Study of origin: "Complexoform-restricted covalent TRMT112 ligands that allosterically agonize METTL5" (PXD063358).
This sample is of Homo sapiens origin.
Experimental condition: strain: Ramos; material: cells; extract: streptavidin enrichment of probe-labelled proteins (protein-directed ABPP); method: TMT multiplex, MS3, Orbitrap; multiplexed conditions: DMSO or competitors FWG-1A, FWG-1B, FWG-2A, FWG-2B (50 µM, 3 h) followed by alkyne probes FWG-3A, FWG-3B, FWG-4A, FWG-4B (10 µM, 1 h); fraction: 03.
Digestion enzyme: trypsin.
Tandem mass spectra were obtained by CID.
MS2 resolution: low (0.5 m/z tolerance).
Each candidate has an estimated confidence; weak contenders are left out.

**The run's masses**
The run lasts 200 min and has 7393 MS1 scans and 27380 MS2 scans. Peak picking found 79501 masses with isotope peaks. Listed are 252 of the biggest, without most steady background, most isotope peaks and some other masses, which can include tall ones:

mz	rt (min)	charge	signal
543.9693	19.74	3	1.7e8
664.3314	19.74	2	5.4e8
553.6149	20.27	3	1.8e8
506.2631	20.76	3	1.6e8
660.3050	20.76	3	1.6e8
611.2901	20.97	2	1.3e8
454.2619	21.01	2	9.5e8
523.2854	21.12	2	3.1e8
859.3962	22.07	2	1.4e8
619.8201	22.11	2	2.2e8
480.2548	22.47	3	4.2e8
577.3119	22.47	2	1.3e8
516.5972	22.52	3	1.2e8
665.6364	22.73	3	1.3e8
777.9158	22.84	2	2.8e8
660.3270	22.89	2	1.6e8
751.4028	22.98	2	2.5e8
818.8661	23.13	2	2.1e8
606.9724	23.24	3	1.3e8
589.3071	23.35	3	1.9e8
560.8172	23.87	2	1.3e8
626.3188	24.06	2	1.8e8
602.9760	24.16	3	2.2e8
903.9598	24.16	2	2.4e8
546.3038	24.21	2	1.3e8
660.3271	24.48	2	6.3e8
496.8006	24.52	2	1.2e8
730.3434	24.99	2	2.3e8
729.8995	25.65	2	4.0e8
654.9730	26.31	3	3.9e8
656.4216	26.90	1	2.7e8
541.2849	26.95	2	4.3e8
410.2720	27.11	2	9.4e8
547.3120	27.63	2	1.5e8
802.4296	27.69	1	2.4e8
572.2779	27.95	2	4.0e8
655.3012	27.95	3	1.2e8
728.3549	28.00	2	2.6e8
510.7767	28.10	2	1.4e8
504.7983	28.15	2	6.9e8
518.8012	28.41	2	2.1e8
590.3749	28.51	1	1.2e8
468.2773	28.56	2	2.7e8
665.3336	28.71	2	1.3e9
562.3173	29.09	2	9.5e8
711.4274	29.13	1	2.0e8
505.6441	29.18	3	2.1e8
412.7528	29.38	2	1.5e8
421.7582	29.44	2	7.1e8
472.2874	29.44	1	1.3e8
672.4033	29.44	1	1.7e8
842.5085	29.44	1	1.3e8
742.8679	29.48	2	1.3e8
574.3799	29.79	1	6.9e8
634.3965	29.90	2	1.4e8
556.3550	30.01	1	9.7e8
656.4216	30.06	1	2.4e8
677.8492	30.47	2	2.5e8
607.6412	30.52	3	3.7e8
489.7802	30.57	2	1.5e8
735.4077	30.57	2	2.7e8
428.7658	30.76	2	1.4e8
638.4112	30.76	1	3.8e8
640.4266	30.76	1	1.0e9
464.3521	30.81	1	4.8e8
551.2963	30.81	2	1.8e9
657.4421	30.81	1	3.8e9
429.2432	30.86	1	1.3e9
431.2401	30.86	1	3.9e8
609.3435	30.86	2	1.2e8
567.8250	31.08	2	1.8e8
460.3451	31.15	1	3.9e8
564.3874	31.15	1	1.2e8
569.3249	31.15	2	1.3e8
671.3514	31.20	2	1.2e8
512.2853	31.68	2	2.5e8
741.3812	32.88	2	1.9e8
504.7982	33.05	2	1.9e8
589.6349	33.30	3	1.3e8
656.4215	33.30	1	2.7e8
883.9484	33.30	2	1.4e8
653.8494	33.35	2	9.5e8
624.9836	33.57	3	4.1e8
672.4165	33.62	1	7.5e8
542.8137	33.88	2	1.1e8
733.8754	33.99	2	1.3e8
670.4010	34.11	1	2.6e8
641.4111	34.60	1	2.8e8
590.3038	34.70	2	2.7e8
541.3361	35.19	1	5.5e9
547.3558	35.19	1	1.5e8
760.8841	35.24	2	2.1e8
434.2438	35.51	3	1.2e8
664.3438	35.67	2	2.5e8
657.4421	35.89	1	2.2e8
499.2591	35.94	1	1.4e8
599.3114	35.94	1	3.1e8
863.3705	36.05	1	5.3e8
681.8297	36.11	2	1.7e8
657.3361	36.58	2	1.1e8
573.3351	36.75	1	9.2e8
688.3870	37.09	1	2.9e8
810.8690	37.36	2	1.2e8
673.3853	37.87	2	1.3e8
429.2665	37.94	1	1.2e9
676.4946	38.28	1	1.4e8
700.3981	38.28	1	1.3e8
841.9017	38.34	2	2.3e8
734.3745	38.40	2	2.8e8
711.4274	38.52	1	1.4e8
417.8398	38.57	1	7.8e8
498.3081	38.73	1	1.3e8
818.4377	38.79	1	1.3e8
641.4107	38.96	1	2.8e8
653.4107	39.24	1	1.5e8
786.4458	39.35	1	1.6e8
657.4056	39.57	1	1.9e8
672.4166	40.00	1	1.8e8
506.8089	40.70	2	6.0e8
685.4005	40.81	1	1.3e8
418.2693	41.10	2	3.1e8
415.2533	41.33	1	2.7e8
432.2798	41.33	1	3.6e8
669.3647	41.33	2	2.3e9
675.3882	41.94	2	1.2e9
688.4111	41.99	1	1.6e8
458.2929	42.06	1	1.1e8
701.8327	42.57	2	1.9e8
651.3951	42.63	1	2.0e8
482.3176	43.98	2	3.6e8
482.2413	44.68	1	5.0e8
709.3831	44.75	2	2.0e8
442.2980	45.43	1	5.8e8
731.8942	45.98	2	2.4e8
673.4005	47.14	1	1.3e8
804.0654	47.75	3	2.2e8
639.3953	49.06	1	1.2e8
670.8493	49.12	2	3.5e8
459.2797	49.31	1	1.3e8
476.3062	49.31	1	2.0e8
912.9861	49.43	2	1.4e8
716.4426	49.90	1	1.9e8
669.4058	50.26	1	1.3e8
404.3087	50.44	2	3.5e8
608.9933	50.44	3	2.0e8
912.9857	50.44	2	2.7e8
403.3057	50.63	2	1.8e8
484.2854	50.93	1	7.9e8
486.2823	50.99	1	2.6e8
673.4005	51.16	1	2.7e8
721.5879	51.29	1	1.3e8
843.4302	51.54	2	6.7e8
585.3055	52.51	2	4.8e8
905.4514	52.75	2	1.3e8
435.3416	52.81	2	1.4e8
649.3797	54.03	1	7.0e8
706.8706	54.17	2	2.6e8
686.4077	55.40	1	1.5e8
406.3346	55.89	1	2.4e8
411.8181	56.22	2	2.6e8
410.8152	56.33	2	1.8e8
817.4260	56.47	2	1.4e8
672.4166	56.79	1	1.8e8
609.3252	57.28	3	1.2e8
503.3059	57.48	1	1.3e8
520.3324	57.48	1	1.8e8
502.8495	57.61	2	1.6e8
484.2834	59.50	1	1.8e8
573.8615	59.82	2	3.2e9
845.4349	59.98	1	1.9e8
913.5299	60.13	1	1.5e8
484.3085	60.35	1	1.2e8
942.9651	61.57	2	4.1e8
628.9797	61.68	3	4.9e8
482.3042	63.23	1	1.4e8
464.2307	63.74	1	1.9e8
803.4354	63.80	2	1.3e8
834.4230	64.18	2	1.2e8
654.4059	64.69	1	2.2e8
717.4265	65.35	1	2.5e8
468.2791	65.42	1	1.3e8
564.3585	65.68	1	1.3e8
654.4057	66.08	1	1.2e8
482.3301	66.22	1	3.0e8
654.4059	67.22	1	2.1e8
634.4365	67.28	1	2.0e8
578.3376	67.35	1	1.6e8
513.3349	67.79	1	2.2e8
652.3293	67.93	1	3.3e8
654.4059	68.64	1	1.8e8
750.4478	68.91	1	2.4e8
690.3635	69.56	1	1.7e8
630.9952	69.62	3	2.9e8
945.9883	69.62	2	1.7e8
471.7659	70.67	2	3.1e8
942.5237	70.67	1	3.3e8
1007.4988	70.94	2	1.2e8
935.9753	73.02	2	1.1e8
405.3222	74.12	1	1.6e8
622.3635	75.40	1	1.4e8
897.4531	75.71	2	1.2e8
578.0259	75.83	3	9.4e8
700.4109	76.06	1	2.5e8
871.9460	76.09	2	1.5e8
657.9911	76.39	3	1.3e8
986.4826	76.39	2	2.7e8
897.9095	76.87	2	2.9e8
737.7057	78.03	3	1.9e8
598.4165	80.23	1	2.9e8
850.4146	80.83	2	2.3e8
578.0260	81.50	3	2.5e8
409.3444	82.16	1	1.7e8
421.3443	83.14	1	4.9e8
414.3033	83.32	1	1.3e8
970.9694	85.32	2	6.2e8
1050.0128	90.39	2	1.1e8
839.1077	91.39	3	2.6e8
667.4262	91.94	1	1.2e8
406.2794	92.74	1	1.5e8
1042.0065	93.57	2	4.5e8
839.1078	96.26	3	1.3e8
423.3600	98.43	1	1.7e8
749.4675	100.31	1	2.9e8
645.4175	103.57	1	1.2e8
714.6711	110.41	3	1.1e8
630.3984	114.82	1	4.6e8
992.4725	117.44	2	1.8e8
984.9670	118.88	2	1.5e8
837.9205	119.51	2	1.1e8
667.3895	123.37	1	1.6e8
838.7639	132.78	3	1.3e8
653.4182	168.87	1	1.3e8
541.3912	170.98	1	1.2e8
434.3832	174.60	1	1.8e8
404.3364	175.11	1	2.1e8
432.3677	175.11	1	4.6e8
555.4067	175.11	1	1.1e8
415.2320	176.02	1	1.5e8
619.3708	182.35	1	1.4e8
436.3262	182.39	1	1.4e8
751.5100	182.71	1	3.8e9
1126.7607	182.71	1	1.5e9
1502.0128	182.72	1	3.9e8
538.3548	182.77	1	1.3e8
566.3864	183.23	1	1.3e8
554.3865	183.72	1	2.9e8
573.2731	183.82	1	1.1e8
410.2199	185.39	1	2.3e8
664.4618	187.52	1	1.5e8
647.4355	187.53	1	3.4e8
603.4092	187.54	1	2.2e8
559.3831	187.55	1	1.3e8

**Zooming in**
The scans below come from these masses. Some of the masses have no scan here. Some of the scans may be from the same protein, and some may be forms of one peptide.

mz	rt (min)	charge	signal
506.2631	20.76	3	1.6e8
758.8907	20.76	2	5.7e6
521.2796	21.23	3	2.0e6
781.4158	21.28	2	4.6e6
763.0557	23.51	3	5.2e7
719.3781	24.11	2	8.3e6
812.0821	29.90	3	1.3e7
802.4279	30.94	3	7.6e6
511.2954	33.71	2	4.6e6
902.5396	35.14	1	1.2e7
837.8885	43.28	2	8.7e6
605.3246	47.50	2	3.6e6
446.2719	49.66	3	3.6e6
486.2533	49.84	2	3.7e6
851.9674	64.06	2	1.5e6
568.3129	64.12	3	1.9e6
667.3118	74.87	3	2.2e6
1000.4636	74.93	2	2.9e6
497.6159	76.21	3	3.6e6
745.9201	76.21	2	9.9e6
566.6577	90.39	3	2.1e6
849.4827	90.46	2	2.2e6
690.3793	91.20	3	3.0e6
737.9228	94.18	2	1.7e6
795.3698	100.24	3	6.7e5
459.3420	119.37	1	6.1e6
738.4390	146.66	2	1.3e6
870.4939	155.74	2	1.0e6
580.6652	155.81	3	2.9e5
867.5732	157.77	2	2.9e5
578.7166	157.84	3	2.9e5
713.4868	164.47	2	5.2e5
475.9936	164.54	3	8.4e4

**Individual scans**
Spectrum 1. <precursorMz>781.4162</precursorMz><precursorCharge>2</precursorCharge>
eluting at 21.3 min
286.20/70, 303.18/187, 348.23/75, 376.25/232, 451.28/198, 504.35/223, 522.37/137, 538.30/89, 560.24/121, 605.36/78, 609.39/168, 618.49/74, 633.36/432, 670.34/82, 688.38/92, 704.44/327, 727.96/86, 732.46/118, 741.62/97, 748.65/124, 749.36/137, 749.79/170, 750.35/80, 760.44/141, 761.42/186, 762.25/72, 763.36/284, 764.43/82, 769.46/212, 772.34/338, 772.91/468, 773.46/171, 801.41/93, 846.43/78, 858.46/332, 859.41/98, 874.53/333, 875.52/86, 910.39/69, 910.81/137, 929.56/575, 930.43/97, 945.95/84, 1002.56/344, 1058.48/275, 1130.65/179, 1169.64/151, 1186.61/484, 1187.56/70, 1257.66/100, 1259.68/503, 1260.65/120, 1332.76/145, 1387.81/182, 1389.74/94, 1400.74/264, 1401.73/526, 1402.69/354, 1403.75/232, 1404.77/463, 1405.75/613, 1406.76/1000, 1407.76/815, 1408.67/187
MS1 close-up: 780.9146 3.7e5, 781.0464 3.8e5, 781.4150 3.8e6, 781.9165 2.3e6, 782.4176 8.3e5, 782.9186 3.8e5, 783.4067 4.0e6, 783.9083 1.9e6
Ranking: {"(+304.21)-AQEAGLQQEQR": 0.99}
Protein: Zinc finger CCCH-type with G patch domain-containing protein (ZGPAT, Q8N5A5)
Peaks accounted for: y2 at 303.18, y4 at 560.24, y5 at 688.38, y6 at 801.41, y7 at 858.46, y8 at 929.56, y9 at 1058.48, y10 at 1186.61, b1 at 376.25, b2 at 504.35, b3 at 633.36, b4 at 704.44, b5 at 761.42, b6 at 874.53, b7 at 1002.56, b8 at 1130.65, b9 at 1259.68, b10 at 1387.81, y2-NH3 at 286.20, y5-H2O at 670.34, y10-NH3 at 1169.64, a1 at 348.23, a3 at 605.36, a6 at 846.43, parent-H2O++ at 772.34, b5 M+1 at 762.25, y7 M+1 at 859.41, b6 M+1 at 875.52, y8 M+1 at 930.43, y10 M+1 at 1187.56, b9 M+1 at 1260.65

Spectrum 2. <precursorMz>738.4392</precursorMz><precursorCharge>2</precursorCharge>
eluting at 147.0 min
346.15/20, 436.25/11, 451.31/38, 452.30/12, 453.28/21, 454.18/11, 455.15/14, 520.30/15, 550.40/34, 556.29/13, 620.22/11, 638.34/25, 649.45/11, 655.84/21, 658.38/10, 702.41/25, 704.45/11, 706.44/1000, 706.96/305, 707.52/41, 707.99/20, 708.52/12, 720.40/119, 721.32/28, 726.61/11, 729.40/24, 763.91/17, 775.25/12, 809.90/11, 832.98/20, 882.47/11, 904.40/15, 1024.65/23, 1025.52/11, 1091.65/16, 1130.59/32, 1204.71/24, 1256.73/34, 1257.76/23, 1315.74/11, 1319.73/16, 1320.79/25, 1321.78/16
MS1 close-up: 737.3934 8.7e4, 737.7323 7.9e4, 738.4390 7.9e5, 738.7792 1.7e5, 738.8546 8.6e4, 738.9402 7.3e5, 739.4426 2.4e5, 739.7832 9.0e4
Ranking: {"(+304.21)-M(+15.99)WVQLLIPR": 0.90}
Protein: Proteasome activator complex subunit 3 (PSME3, P61289)
Peaks accounted for: y8 at 1024.65, b2 at 638.34, b7 at 1204.71, b3-NH3 at 720.40, parent-H2O++ at 729.40, b3-NH3 M+1 at 721.32, y8 M+1 at 1025.52

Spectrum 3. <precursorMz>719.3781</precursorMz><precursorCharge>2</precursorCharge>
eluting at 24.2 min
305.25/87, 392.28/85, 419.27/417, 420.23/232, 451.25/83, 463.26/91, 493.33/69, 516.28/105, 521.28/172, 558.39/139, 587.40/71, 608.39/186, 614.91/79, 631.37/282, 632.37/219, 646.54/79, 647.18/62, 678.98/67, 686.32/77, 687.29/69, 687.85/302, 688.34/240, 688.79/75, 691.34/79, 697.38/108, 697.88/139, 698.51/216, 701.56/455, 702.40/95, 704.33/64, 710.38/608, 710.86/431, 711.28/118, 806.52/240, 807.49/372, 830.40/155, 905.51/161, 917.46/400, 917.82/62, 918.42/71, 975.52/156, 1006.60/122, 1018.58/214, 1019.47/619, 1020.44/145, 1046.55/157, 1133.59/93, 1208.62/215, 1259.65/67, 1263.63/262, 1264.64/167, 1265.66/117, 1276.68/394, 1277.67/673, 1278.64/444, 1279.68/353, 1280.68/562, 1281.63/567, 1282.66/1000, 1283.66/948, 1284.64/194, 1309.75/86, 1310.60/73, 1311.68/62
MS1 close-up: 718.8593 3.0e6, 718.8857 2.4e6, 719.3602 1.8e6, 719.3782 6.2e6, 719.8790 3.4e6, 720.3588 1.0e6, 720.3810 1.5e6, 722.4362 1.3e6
Ranking: {"(+304.21)-SESPSLTQER": 0.99}
Protein: Fanconi anemia group D2 protein (FANCD2, Q9BXW9)
Peaks accounted for: y5 at 646.54, y7 at 830.40, y8 at 917.46, y9 at 1046.55, b1 at 392.28, b2 at 521.28, b3 at 608.39, b6 at 905.51, b7 at 1006.60, b9 at 1263.63, y4-NH3 at 516.28, a2 at 493.33, parent-H2O++ at 710.38, b9 M+1 at 1264.64

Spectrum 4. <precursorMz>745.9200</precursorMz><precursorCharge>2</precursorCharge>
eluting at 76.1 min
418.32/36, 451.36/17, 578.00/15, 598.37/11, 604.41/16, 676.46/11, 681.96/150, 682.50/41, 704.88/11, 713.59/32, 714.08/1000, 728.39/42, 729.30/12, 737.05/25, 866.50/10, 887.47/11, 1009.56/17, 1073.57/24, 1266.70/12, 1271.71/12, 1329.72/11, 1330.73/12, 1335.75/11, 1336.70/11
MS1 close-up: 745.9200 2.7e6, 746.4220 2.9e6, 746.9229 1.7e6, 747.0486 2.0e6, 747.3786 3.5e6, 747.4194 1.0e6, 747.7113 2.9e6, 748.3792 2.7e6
Ranking: {"(+304.21)-LWM(+15.99)AAM(+15.99)K(+304.21)": 0.90}
Protein: Glutathione S-transferase omega-1 (GSTO1, P78417)
Peaks accounted for: y1 at 451.36, y2 at 598.37, y6 at 1073.57, b1 at 418.32, b2 at 604.41, parent-H2O++ at 737.05

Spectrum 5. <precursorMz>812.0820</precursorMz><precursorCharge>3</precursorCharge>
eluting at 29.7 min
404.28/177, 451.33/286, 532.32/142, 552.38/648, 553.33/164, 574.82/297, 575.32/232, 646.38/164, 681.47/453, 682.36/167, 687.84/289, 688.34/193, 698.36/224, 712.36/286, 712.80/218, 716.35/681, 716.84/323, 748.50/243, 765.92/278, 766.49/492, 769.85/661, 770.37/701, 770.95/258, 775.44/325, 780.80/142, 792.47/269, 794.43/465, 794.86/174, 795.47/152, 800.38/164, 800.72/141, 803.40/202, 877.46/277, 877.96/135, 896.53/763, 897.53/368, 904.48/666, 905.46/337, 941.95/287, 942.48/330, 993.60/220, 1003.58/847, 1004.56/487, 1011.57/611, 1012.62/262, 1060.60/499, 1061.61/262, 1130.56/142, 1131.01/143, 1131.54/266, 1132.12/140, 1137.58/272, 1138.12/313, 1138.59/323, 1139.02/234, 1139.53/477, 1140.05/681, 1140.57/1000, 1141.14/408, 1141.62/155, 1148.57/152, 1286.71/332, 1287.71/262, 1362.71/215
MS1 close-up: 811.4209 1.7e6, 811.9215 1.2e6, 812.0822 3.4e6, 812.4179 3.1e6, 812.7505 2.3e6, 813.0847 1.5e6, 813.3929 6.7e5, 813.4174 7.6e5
Ranking: {"(+304.21)-VQNEEVGPEHDSQETK(+304.21)": 0.99}
Protein: CapZ-interacting protein (RCSD1, Q6JBY9)
Peaks accounted for: y1 at 451.33, y2 at 552.38, y3 at 681.47, y5 at 896.53, y6 at 1011.57, y7 at 1148.57, y7++ at 574.82, y9++ at 687.84, y10++ at 716.35, y11++ at 765.92, b1 at 404.28, b2 at 532.32, b3 at 646.38, b4 at 775.44, b5 at 904.48, b6 at 1003.58, b7 at 1060.60, b9 at 1286.71, b10++ at 712.36, b11++ at 770.37, b13++ at 877.46, b14++ at 941.95, y4-NH3 at 792.47, y6-H2O at 993.60, y2 M+1 at 553.33, y3 M+1 at 682.36, y5 M+1 at 897.53, b5 M+1 at 905.46, b6 M+1 at 1004.56, y6 M+1 at 1012.62, b7 M+1 at 1061.61, b9 M+1 at 1287.71

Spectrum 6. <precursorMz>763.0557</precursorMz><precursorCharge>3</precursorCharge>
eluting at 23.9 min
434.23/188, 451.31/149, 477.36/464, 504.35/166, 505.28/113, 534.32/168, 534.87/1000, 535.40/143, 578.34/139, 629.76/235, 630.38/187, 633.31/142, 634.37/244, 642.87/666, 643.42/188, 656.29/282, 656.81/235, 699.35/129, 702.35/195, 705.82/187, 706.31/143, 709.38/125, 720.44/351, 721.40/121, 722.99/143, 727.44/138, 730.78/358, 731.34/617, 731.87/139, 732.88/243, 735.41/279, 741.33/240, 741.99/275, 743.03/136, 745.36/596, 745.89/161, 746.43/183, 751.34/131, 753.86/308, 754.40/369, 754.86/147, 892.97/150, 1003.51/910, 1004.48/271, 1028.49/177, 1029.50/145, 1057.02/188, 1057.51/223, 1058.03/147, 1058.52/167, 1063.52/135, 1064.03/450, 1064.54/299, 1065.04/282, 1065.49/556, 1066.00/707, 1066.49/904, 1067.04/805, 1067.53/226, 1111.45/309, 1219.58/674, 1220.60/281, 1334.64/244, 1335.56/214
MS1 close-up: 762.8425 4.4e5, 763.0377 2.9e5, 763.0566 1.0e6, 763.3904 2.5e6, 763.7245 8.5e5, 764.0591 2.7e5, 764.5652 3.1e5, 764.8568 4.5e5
Ranking: {"(+304.21)-TK(+304.21)DDSEPSGEETVER": 0.99}
Protein: Inositol 1,4,5-triphosphate receptor associated 2 (IRAG2, Q12912)
Peaks accounted for: y4 at 504.35, y5 at 633.31, y9 at 1003.51, y11 at 1219.58, y12 at 1334.64, b3++ at 477.36, b4++ at 534.87, b5++ at 578.34, b6++ at 642.87, b14++ at 1057.51, b9-H2O++ at 754.40, y9 M+1 at 1004.48, y11 M+1 at 1220.60, y12 M+1 at 1335.56

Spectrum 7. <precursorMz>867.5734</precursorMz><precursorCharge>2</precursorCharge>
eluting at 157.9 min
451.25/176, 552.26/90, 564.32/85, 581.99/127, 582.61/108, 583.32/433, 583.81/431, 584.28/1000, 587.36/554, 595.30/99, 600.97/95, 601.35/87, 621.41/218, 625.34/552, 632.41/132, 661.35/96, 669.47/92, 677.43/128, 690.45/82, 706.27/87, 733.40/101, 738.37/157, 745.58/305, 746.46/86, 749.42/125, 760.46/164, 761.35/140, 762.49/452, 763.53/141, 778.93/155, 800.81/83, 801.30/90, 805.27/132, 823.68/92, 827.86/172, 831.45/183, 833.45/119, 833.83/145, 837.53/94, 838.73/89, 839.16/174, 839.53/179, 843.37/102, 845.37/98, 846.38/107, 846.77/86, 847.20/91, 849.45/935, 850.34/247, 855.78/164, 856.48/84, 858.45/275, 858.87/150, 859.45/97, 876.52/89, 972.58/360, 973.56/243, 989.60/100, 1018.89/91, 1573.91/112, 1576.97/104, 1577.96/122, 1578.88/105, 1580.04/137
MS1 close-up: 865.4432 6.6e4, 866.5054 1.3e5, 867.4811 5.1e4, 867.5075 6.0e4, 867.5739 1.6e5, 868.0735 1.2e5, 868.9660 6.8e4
Ranking: {"(+304.21)-LTLILNPLTK(+304.21)": 0.90}
Protein: NADH-ubiquinone oxidoreductase chain 4 (MT-ND4, P03905)
Peaks accounted for: y1 at 451.25, y2 at 552.26, y4 at 762.49, y5 at 876.52, y6 at 989.60, b3 at 632.41, b4 at 745.58, b6 at 972.58, b4 M+1 at 746.46, y4 M+1 at 763.53, b6 M+1 at 973.56

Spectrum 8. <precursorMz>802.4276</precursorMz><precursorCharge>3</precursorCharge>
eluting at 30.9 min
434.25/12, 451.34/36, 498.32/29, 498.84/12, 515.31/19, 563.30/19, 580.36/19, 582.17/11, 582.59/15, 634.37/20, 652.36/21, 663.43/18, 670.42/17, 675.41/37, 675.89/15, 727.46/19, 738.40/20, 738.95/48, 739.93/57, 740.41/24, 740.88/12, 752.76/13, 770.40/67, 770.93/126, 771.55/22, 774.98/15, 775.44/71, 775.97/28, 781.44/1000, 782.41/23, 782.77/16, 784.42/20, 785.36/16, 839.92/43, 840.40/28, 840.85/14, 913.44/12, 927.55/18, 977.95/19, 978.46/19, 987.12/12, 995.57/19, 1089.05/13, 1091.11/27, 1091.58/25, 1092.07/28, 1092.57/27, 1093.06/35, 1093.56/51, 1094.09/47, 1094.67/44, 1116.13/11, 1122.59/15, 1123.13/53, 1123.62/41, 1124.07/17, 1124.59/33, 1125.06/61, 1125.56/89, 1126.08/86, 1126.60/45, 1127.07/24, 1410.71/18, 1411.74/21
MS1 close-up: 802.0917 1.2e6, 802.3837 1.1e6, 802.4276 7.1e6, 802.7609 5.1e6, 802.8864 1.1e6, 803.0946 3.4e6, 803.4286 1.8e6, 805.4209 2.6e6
Ranking: {"(+304.21)-EEK(+304.21)PAGEEAEM(+15.99)EK(+304.21)": 0.90}
Protein: CapZ-interacting protein (RCSD1, Q6JBY9)
Peaks accounted for: y1 at 451.34, b3++ at 498.32, b4 at 1092.57, b7++ at 675.41, b8++ at 739.93, b9++ at 775.44, b10++ at 839.92

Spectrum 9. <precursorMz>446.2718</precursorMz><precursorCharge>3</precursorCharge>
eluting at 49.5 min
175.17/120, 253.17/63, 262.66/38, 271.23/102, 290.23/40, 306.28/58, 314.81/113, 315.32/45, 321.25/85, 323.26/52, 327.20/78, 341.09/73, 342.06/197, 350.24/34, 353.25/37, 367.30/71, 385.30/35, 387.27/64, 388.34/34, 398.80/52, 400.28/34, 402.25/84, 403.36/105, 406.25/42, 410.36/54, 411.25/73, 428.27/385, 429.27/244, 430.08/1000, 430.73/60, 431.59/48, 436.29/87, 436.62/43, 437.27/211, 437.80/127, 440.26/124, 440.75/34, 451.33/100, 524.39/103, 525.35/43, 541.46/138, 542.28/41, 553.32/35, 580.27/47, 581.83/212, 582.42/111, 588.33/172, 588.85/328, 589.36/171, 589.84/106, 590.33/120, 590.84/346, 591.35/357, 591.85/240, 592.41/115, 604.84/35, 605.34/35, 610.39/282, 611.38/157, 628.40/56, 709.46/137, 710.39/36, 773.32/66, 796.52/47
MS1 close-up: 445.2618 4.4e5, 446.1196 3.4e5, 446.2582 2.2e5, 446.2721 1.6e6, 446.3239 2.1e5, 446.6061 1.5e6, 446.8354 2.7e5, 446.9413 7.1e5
Ranking: {"(+304.21)-TFGVSPLRR": 0.99}
Protein: Protein KPLCE (KPLCE, Q5T750)
Peaks accounted for: y1 at 175.17, y4 at 541.46, y4++ at 271.23, y5 at 628.40, y5++ at 314.81, b1 at 406.25, b2 at 553.32, b3 at 610.39, b4 at 709.46, b5 at 796.52, b5++ at 398.80, b8++ at 581.83, y4 M+1 at 542.28, b4 M+1 at 710.39

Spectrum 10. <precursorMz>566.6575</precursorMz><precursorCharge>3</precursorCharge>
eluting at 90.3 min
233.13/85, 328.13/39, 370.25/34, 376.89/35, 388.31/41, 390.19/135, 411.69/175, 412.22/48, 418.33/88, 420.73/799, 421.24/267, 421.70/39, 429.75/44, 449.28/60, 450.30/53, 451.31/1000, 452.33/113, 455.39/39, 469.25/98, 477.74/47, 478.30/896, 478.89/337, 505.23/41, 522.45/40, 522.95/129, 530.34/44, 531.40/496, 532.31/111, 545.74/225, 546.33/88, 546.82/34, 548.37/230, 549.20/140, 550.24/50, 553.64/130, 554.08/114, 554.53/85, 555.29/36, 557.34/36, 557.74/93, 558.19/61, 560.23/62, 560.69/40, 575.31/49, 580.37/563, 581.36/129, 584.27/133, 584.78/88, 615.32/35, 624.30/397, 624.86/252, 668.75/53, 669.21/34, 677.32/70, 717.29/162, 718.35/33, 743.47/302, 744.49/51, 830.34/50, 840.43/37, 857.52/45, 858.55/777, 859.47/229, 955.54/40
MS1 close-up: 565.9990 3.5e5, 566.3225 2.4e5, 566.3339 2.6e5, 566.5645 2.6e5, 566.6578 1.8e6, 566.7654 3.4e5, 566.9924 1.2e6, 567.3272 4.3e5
Ranking: {"(+304.21)-LLPDDPYEK(+304.21)": 0.99}
Protein: Glutathione S-transferase omega-1 (GSTO1, P78417)
Peaks accounted for: y1 at 451.31, y2 at 580.37, y4++ at 420.73, y7++ at 584.27, b1 at 418.33, b2 at 531.40, b5 at 858.55, b5++ at 429.75, b8++ at 624.30, b8-H2O++ at 615.32, b6-H2O++ or y5-H2O++ at 469.25, y5++ or b6++ at 478.30, y3 or b4 at 743.47, y1 M+1 at 452.33, b2 M+1 at 532.31, y2 M+1 at 581.36, b5 M+1 at 859.47

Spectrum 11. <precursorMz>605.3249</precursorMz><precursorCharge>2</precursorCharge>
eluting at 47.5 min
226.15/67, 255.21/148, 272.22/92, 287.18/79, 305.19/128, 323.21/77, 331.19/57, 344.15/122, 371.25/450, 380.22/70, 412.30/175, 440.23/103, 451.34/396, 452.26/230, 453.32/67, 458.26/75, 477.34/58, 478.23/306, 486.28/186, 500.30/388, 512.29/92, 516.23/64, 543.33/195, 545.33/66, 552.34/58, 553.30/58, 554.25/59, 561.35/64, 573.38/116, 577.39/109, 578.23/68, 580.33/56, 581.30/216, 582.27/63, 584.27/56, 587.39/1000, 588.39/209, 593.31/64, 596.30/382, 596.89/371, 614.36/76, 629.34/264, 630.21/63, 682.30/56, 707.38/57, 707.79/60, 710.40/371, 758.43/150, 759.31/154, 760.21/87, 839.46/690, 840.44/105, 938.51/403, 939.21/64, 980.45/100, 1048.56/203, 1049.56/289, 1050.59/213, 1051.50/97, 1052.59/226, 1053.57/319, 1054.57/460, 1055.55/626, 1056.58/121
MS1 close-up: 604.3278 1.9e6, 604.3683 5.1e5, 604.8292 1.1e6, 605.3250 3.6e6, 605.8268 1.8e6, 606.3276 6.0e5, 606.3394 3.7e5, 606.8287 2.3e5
Ranking: {"(+304.21)-FEEEVPR": 0.99}
Protein: Kinetochore protein NDC80 homolog (NDC80, O14777)
Peaks accounted for: y2 at 272.22, y3 at 371.25, y4 at 500.30, y5 at 629.34, y6 at 758.43, b1 at 452.26, b2 at 581.30, b3 at 710.40, b4 at 839.46, b5 at 938.51, y2-NH3 at 255.21, a3 at 682.30, parent-H2O++ at 596.30, b1 M+1 at 453.32, b2 M+1 at 582.27, y5 M+1 at 630.21, b4 M+1 at 840.44

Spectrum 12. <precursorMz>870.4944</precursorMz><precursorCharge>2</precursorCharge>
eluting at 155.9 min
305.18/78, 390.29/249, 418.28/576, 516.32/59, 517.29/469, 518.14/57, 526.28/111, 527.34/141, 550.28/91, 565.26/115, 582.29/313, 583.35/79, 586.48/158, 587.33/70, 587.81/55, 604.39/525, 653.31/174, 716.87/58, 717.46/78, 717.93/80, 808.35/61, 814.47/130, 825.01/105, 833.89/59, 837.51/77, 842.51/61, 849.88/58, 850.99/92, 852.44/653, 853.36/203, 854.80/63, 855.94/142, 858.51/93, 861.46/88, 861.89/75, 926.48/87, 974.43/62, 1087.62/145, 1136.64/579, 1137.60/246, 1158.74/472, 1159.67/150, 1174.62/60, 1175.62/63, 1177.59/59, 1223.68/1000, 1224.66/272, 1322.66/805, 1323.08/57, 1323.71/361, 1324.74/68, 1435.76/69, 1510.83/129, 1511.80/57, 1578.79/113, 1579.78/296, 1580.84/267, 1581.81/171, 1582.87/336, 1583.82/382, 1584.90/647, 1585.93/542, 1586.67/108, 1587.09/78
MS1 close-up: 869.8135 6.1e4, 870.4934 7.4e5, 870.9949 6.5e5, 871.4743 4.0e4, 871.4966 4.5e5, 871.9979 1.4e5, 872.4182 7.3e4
Ranking: {"(+304.21)-LVSPLC(+57.02)LAPYFR": 0.99}
Protein: Fanconi anemia group D2 protein (FANCD2, Q9BXW9)
Peaks accounted for: y4 at 582.29, y5 at 653.31, y7 at 926.48, y9 at 1136.64, y10 at 1223.68, y11 at 1322.66, b1 at 418.28, b2 at 517.29, b3 at 604.39, b5 at 814.47, b6 at 974.43, b7 at 1087.62, b8 at 1158.74, y2-NH3 at 305.18, y4-NH3 at 565.26, b3-H2O at 586.48, a1 at 390.29, parent-H2O++ at 861.46, b2 M+1 at 518.14, y4 M+1 at 583.35, y9 M+1 at 1137.60, b8 M+1 at 1159.67, y10 M+1 at 1224.66

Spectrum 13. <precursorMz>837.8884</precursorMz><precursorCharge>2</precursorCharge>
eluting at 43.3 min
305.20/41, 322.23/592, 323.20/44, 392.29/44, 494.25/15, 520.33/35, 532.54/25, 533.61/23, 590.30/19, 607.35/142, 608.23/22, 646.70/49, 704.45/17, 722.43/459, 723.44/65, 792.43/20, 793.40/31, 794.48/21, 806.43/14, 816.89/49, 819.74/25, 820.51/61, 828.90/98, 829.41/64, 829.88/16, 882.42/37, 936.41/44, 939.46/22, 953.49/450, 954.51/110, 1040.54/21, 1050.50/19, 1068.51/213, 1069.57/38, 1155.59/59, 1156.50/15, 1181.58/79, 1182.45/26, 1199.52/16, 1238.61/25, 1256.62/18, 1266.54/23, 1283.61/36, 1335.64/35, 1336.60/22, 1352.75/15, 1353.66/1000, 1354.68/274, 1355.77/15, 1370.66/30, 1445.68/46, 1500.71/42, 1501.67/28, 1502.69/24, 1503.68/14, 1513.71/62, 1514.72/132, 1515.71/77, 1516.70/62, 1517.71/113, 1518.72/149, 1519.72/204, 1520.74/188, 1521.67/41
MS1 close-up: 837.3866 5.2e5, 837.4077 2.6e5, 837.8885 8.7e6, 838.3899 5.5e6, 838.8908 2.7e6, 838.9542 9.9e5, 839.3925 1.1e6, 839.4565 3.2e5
Ranking: {"(+304.21)-SQSDC(+57.02)GELGDFR": 0.99}
Protein: CapZ-interacting protein (RCSD1, Q6JBY9)
Peaks accounted for: y2 at 322.23, y4 at 494.25, y7 at 793.40, y8 at 953.49, y10 at 1155.59, y11 at 1283.61, b1 at 392.29, b2 at 520.33, b4 at 722.43, b5 at 882.42, b6 at 939.46, b8 at 1181.58, b9 at 1238.61, b10 at 1353.66, b11 at 1500.71, y2-NH3 at 305.20, y8-NH3 at 936.41, y11-NH3 at 1266.54, b4-H2O at 704.45, b10-H2O at 1335.64, a7 at 1040.54, y5 or b3 at 607.35, y9 or b7 at 1068.51, parent-H2O++ at 828.90, b4 M+1 at 723.44, y7 M+1 at 794.48, y8 M+1 at 954.51, y10 M+1 at 1156.50, b8 M+1 at 1182.45, b10 M+1 at 1354.68, b11 M+1 at 1501.67

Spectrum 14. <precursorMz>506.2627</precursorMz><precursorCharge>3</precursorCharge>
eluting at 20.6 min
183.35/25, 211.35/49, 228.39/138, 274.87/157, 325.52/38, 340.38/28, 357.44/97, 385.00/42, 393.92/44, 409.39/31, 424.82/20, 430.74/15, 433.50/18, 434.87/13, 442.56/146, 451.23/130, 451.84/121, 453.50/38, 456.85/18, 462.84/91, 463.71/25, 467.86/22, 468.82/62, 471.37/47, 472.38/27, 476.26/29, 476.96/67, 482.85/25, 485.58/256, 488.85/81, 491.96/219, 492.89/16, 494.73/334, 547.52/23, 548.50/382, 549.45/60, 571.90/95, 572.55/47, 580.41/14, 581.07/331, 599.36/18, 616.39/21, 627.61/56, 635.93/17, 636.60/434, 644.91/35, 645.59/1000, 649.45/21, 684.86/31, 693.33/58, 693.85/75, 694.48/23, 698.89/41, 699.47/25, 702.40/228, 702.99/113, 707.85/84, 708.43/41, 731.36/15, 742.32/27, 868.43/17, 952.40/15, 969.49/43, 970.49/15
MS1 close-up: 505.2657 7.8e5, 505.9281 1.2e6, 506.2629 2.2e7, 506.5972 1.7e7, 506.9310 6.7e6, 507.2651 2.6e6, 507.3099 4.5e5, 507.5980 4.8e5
Ranking: {"LNEC(+57.02)VDHTPK(+304.21)": 0.99}
Protein: Glutathione S-transferase omega-1 (GSTO1, P78417)
Peaks accounted for: y2 at 548.50, y2++ at 274.87, y3 at 649.45, y3++ at 325.52, y4++ at 393.92, y7++ at 581.07, y8++ at 645.59, y9++ at 702.40, b2 at 228.39, b5 at 616.39, b8 at 969.49, b8++ at 485.58, y5-H2O++ at 442.56, y6-H2O++ at 491.96, y7-H2O++ at 571.90, y8-H2O++ at 636.60, y9-H2O+++ at 462.84, b2-NH3 at 211.35, b3-NH3 at 340.38, b3 or b6-H2O++ at 357.44, y1 or y5++ at 451.23, y2 M+1 at 549.45, b8 M+1 at 970.49

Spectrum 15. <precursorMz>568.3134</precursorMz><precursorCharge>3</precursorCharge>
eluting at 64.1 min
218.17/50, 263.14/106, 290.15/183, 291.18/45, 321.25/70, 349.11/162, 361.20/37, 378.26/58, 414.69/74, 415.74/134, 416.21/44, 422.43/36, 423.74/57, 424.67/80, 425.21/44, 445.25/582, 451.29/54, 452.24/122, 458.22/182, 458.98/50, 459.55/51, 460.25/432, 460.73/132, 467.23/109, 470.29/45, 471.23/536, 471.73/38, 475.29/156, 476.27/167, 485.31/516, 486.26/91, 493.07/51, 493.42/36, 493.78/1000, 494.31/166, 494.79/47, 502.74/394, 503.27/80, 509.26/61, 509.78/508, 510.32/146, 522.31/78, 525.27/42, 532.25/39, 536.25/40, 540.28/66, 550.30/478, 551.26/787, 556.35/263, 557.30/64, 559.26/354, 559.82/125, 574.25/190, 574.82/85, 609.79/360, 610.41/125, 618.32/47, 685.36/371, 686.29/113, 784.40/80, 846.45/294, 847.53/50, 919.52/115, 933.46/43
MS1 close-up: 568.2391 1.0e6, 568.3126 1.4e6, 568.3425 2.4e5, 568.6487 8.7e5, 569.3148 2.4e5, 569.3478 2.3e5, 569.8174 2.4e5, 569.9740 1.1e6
Ranking: {"(+304.21)-EAITEAVEAPAAAR": 0.90}
Protein: Zinc finger CCCH-type with G patch domain-containing protein (ZGPAT, Q8N5A5)
Peaks accounted for: y5 at 485.31, y6 at 556.35, y7 at 685.36, y8 at 784.40, y10++ at 493.07, b3 at 618.32, b6 at 919.52, b7++ at 509.78, b8++ at 574.25, b9++ at 609.79, y5-H2O at 467.23, y5 M+1 at 486.26, y6 M+1 at 557.30, y7 M+1 at 686.29

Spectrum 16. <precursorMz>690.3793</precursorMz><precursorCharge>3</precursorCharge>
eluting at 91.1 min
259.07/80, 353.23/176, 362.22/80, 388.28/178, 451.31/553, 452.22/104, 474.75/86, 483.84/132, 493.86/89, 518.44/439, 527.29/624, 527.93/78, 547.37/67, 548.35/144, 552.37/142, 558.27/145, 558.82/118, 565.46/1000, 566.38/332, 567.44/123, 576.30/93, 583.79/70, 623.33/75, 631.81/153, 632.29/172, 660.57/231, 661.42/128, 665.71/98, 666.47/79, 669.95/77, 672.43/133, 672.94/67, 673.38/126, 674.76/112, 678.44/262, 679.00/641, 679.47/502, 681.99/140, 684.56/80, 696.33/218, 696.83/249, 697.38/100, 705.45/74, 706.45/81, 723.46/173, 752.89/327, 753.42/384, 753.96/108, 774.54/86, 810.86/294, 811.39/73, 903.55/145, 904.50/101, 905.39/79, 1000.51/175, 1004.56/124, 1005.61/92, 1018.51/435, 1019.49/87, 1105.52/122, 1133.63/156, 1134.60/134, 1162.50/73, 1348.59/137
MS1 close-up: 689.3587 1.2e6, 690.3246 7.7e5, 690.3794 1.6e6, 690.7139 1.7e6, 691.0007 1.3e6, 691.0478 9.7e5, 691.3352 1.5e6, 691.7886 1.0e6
Ranking: {"(+304.21)-ELLNETEEEINK(+304.21)": 0.99}
Protein: Kinetochore protein NDC80 homolog (NDC80, O14777)
Peaks accounted for: y1 at 451.31, y2 at 565.46, y3 at 678.44, y7++ at 583.79, y9++ at 705.45, b4 at 774.54, b5 at 903.55, b6 at 1004.56, b7 at 1133.63, b8++ at 631.81, b10++ at 752.89, y2-NH3 at 548.35, b6-H2O++ at 493.86, b3 or y3-H2O at 660.57, b9++ or y9-H2O++ at 696.33, parent-H2O+++ at 684.56, y1 M+1 at 452.22, y2 M+1 at 566.38, b5 M+1 at 904.50, b6 M+1 at 1005.61, b7 M+1 at 1134.60

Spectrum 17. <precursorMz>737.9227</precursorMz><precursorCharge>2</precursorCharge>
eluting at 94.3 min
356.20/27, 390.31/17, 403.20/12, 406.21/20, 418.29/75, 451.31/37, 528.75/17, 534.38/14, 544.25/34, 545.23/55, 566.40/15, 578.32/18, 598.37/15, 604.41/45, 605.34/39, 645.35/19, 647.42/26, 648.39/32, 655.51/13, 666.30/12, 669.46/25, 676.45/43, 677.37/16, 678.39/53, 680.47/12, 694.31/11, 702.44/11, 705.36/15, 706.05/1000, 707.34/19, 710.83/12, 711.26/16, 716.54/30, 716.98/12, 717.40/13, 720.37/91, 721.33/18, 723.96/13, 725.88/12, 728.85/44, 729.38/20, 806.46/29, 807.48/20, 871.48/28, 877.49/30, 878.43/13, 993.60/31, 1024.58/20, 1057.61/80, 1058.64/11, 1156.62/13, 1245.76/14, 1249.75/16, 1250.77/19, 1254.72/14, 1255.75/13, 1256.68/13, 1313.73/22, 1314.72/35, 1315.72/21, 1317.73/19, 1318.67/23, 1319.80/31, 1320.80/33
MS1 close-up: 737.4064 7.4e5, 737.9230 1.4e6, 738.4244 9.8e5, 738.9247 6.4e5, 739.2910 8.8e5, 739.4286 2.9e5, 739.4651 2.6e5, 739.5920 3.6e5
Relative to scan 4, the neutral mass is about 15.99 Da lighter. Shared peaks include scan 4's b1, b2 and y1. Moved by the same mass: that scan's y6 to 1057.61.
Ranking: {"(+304.21)-LWMAAM(+15.99)K(+304.21)": 0.90}
Protein: Glutathione S-transferase omega-1 (GSTO1, P78417)
Peaks accounted for: y1 at 451.31, y3 at 669.46, y5 at 871.48, y6 at 1057.61, b1 at 418.29, b2 at 604.41, b4 at 806.46, b5 at 877.49, b6 at 1024.58, parent-H2O++ at 728.85, b4 M+1 at 807.48, b5 M+1 at 878.43, y6 M+1 at 1058.64

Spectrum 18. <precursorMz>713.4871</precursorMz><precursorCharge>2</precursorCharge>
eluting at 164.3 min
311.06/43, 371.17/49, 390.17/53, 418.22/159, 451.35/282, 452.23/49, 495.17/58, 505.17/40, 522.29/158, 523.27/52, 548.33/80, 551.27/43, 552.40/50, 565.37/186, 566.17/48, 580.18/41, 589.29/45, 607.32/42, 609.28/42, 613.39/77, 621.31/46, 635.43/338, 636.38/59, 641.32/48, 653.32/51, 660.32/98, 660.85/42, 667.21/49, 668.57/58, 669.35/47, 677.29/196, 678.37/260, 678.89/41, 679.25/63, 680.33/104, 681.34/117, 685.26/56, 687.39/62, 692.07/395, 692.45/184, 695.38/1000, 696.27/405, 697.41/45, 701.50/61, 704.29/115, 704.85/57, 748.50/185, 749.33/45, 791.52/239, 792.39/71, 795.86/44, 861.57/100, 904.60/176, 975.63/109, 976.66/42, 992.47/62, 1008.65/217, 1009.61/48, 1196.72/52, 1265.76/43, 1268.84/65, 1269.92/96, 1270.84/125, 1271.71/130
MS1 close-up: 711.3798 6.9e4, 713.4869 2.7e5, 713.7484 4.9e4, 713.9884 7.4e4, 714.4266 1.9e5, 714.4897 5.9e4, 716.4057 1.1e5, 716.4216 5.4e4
Ranking: {"(+304.21)-LFLILAK(+304.21)": 0.99}
Protein: AP-4 complex subunit beta-1 (AP4B1, Q9Y6B7)
Peaks accounted for: y1 at 451.35, y2 at 522.29, y3 at 635.43, y4 at 748.50, y5 at 861.57, y6 at 1008.65, b1 at 418.22, b2 at 565.37, b3 at 678.37, b4 at 791.52, b5 at 904.60, b6 at 975.63, b2-NH3 at 548.33, b3-H2O at 660.32, parent-H2O++ at 704.29, y1 M+1 at 452.23, y2 M+1 at 523.27, y3 M+1 at 636.38, y4 M+1 at 749.33, b4 M+1 at 792.39, b6 M+1 at 976.66, y6 M+1 at 1009.61

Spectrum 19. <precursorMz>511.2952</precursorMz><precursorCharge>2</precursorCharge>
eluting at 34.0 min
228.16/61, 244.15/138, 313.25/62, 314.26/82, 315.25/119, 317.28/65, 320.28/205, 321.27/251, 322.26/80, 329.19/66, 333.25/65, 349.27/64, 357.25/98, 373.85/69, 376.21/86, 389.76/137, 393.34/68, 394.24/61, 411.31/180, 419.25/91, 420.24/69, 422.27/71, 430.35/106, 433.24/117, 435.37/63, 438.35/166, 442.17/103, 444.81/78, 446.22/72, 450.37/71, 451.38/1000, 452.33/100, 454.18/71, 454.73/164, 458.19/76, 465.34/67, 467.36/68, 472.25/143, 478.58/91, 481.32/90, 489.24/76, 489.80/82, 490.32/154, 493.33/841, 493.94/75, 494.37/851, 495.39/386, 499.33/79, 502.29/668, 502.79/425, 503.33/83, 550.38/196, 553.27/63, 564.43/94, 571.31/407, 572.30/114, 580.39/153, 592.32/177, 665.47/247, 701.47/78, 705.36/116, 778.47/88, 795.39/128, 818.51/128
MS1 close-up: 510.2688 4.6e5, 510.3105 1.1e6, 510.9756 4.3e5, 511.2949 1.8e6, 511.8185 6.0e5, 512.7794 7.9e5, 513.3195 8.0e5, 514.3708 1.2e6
Ranking: {"DGALDVK(+304.21)": 0.95}
Protein: Inositol 1,4,5-triphosphate receptor associated 2 (IRAG2, Q12912)
Peaks accounted for: y1 at 451.38, y2 at 550.38, y3 at 665.47, y4 at 778.47, y4++ at 389.76, b3 at 244.15, b4 at 357.25, b5 at 472.25, b6 at 571.31, b5-H2O at 454.18, b6-H2O at 553.27, a4 at 329.19, parent-H2O++ at 502.29, y1 M+1 at 452.33, b6 M+1 at 572.30

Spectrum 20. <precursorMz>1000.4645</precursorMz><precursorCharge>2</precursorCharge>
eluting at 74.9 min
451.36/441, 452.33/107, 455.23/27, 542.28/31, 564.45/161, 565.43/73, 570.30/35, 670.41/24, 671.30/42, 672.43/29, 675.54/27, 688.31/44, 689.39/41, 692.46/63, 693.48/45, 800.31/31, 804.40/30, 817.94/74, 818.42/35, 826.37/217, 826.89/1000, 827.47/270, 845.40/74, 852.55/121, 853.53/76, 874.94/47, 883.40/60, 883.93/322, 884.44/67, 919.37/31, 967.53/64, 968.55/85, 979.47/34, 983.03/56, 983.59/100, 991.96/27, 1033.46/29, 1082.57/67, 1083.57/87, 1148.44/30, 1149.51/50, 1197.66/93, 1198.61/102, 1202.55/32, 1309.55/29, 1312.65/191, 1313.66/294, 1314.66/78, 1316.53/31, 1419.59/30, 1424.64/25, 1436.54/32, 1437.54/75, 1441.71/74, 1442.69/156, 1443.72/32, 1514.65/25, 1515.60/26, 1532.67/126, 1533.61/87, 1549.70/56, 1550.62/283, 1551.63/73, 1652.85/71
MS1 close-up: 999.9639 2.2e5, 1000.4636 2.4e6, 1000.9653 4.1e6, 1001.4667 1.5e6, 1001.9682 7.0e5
Ranking: {"SFNPLEDDDDC(+57.02)QIK(+304.21)": 0.99}
Protein: Inositol 1,4,5-triphosphate receptor associated 2 (IRAG2, Q12912)
Peaks accounted for: y1 at 451.36, y2 at 564.45, y3 at 692.46, y4 at 852.55, y5 at 967.53, y6 at 1082.57, y7 at 1197.66, y8 at 1312.65, y9 at 1441.71, y11++ at 826.89, b6 at 688.31, b9 at 1033.46, b10 at 1148.44, b12 at 1436.54, b13 at 1549.70, y3-NH3 at 675.54, y9-NH3 at 1424.64, b5-NH3 at 542.28, b6-H2O at 670.41, b6-NH3 at 671.30, b12-NH3 at 1419.59, b13-NH3 at 1532.67, y1 M+1 at 452.33, y2 M+1 at 565.43, y4 M+1 at 853.53, b13-NH3 M+1 at 1533.61

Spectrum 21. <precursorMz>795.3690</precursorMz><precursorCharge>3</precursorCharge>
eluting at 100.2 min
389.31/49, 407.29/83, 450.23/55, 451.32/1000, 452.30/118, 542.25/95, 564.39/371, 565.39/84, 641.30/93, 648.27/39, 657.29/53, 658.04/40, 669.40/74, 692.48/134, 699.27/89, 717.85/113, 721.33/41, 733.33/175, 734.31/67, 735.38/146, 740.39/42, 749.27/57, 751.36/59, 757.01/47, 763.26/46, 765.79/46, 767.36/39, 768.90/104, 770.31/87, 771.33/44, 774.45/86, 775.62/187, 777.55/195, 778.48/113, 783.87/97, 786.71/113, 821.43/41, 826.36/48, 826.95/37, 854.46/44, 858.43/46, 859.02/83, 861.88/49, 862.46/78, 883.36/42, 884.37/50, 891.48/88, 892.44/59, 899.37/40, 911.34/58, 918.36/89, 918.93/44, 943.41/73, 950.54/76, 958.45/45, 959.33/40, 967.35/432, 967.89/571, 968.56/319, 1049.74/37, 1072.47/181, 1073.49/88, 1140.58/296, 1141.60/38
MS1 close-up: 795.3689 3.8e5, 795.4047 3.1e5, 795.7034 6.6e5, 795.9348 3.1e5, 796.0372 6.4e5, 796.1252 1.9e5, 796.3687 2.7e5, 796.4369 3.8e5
Compared with scan 20, this peptide measures about 384.17 Da heavier. The peaks in common include scan 20's y1, y2 and y3. Moved by the same mass: scan 20's b6 to 1072.47.
Ranking: {"(+304.21)-S(+79.97)FNPLEDDDDC(+57.02)QIK(+304.21)": 0.90}
Protein: Inositol 1,4,5-triphosphate receptor associated 2 (IRAG2, Q12912)
Peaks accounted for: y1 at 451.32, y2 at 564.39, y3 at 692.48, y9++ at 721.33, y11++ at 826.36, y12++ at 883.36, b3 at 733.33, b5 at 943.41, b6 at 1072.47, b13++ at 967.89, y5-NH3 at 950.54, y10-H2O++ at 768.90, b10-H3PO4++ at 717.85, b12-H3PO4++ at 861.88, b13-H3PO4++ at 918.36, y1 M+1 at 452.30, y2 M+1 at 565.39, b3 M+1 at 734.31, b6 M+1 at 1073.49

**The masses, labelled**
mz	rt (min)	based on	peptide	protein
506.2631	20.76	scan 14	LNEC(+57.02)VDHTPK(+304.21)	GSTO1
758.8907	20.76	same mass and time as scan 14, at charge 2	LNEC(+57.02)VDHTPK(+304.21)	GSTO1
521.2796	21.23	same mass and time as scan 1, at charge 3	(+304.21)-AQEAGLQQEQR	ZGPAT
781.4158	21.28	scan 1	(+304.21)-AQEAGLQQEQR	ZGPAT
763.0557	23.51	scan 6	(+304.21)-TK(+304.21)DDSEPSGEETVER	IRAG2
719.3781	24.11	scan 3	(+304.21)-SESPSLTQER	FANCD2
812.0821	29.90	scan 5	(+304.21)-VQNEEVGPEHDSQETK(+304.21)	RCSD1
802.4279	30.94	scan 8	(+304.21)-EEK(+304.21)PAGEEAEM(+15.99)EK(+304.21)	RCSD1
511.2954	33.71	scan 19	DGALDVK(+304.21)	IRAG2
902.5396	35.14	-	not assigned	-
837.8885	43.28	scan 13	(+304.21)-SQSDC(+57.02)GELGDFR	RCSD1
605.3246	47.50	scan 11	(+304.21)-FEEEVPR	NDC80
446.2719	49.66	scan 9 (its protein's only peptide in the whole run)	(+304.21)-TFGVSPLRR	KPLCE (rests on one peptide)
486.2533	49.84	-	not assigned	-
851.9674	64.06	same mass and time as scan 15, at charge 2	(+304.21)-EAITEAVEAPAAAR	ZGPAT
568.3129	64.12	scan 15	(+304.21)-EAITEAVEAPAAAR	ZGPAT
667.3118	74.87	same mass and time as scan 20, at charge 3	SFNPLEDDDDC(+57.02)QIK(+304.21)	IRAG2
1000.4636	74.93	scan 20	SFNPLEDDDDC(+57.02)QIK(+304.21)	IRAG2
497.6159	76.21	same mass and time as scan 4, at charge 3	(+304.21)-LWM(+15.99)AAM(+15.99)K(+304.21)	GSTO1
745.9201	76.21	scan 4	(+304.21)-LWM(+15.99)AAM(+15.99)K(+304.21)	GSTO1
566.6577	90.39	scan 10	(+304.21)-LLPDDPYEK(+304.21)	GSTO1
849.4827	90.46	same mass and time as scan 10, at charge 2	(+304.21)-LLPDDPYEK(+304.21)	GSTO1
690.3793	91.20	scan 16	(+304.21)-ELLNETEEEINK(+304.21)	NDC80
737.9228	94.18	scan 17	(+304.21)-LWMAAM(+15.99)K(+304.21)	GSTO1
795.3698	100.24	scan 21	(+304.21)-S(+79.97)FNPLEDDDDC(+57.02)QIK(+304.21)	IRAG2
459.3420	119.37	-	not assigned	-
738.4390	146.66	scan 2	(+304.21)-M(+15.99)WVQLLIPR	PSME3
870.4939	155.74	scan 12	(+304.21)-LVSPLC(+57.02)LAPYFR	FANCD2
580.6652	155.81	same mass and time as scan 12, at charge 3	(+304.21)-LVSPLC(+57.02)LAPYFR	FANCD2
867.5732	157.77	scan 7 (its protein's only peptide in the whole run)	(+304.21)-LTLILNPLTK(+304.21)	MT-ND4 (rests on one peptide)
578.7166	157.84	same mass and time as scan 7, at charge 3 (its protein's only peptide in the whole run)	(+304.21)-LTLILNPLTK(+304.21)	MT-ND4 (rests on one peptide)
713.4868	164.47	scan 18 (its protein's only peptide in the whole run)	(+304.21)-LFLILAK(+304.21)	AP4B1 (rests on one peptide)
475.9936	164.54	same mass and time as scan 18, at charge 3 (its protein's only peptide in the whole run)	(+304.21)-LFLILAK(+304.21)	AP4B1 (rests on one peptide)

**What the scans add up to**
- Scans 1 and 15: 2 peptides of Zinc finger CCCH-type with G patch domain-containing protein (ZGPAT, Q8N5A5). These scans cover residues 84-97 and 510-520 of its 531 residues.
- Scans 3 and 12: 2 peptides of Fanconi anemia group D2 protein (FANCD2, Q9BXW9). These scans cover residues 590-599 and 724-735 of its 1451 residues.
- Scans 4, 10, 14 and 17: 3 peptides of Glutathione S-transferase omega-1 (GSTO1, P78417). These scans cover residues 102-110, 189-198 and 201-207 of its 241 residues.
- Scans 5, 8 and 13: 3 peptides of CapZ-interacting protein (RCSD1, Q6JBY9). These scans cover residues 177-188, 301-313 and 322-337 of its 416 residues.
- Scans 6, 19, 20 and 21: 3 peptides of Inositol 1,4,5-triphosphate receptor associated 2 (IRAG2, Q12912). These scans cover residues 27-33, 345-358 and 440-454 of its 555 residues.
- Scans 11 and 16: 2 peptides of Kinetochore protein NDC80 homolog (NDC80, O14777). These scans cover residues 147-153 and 463-474 of its 642 residues.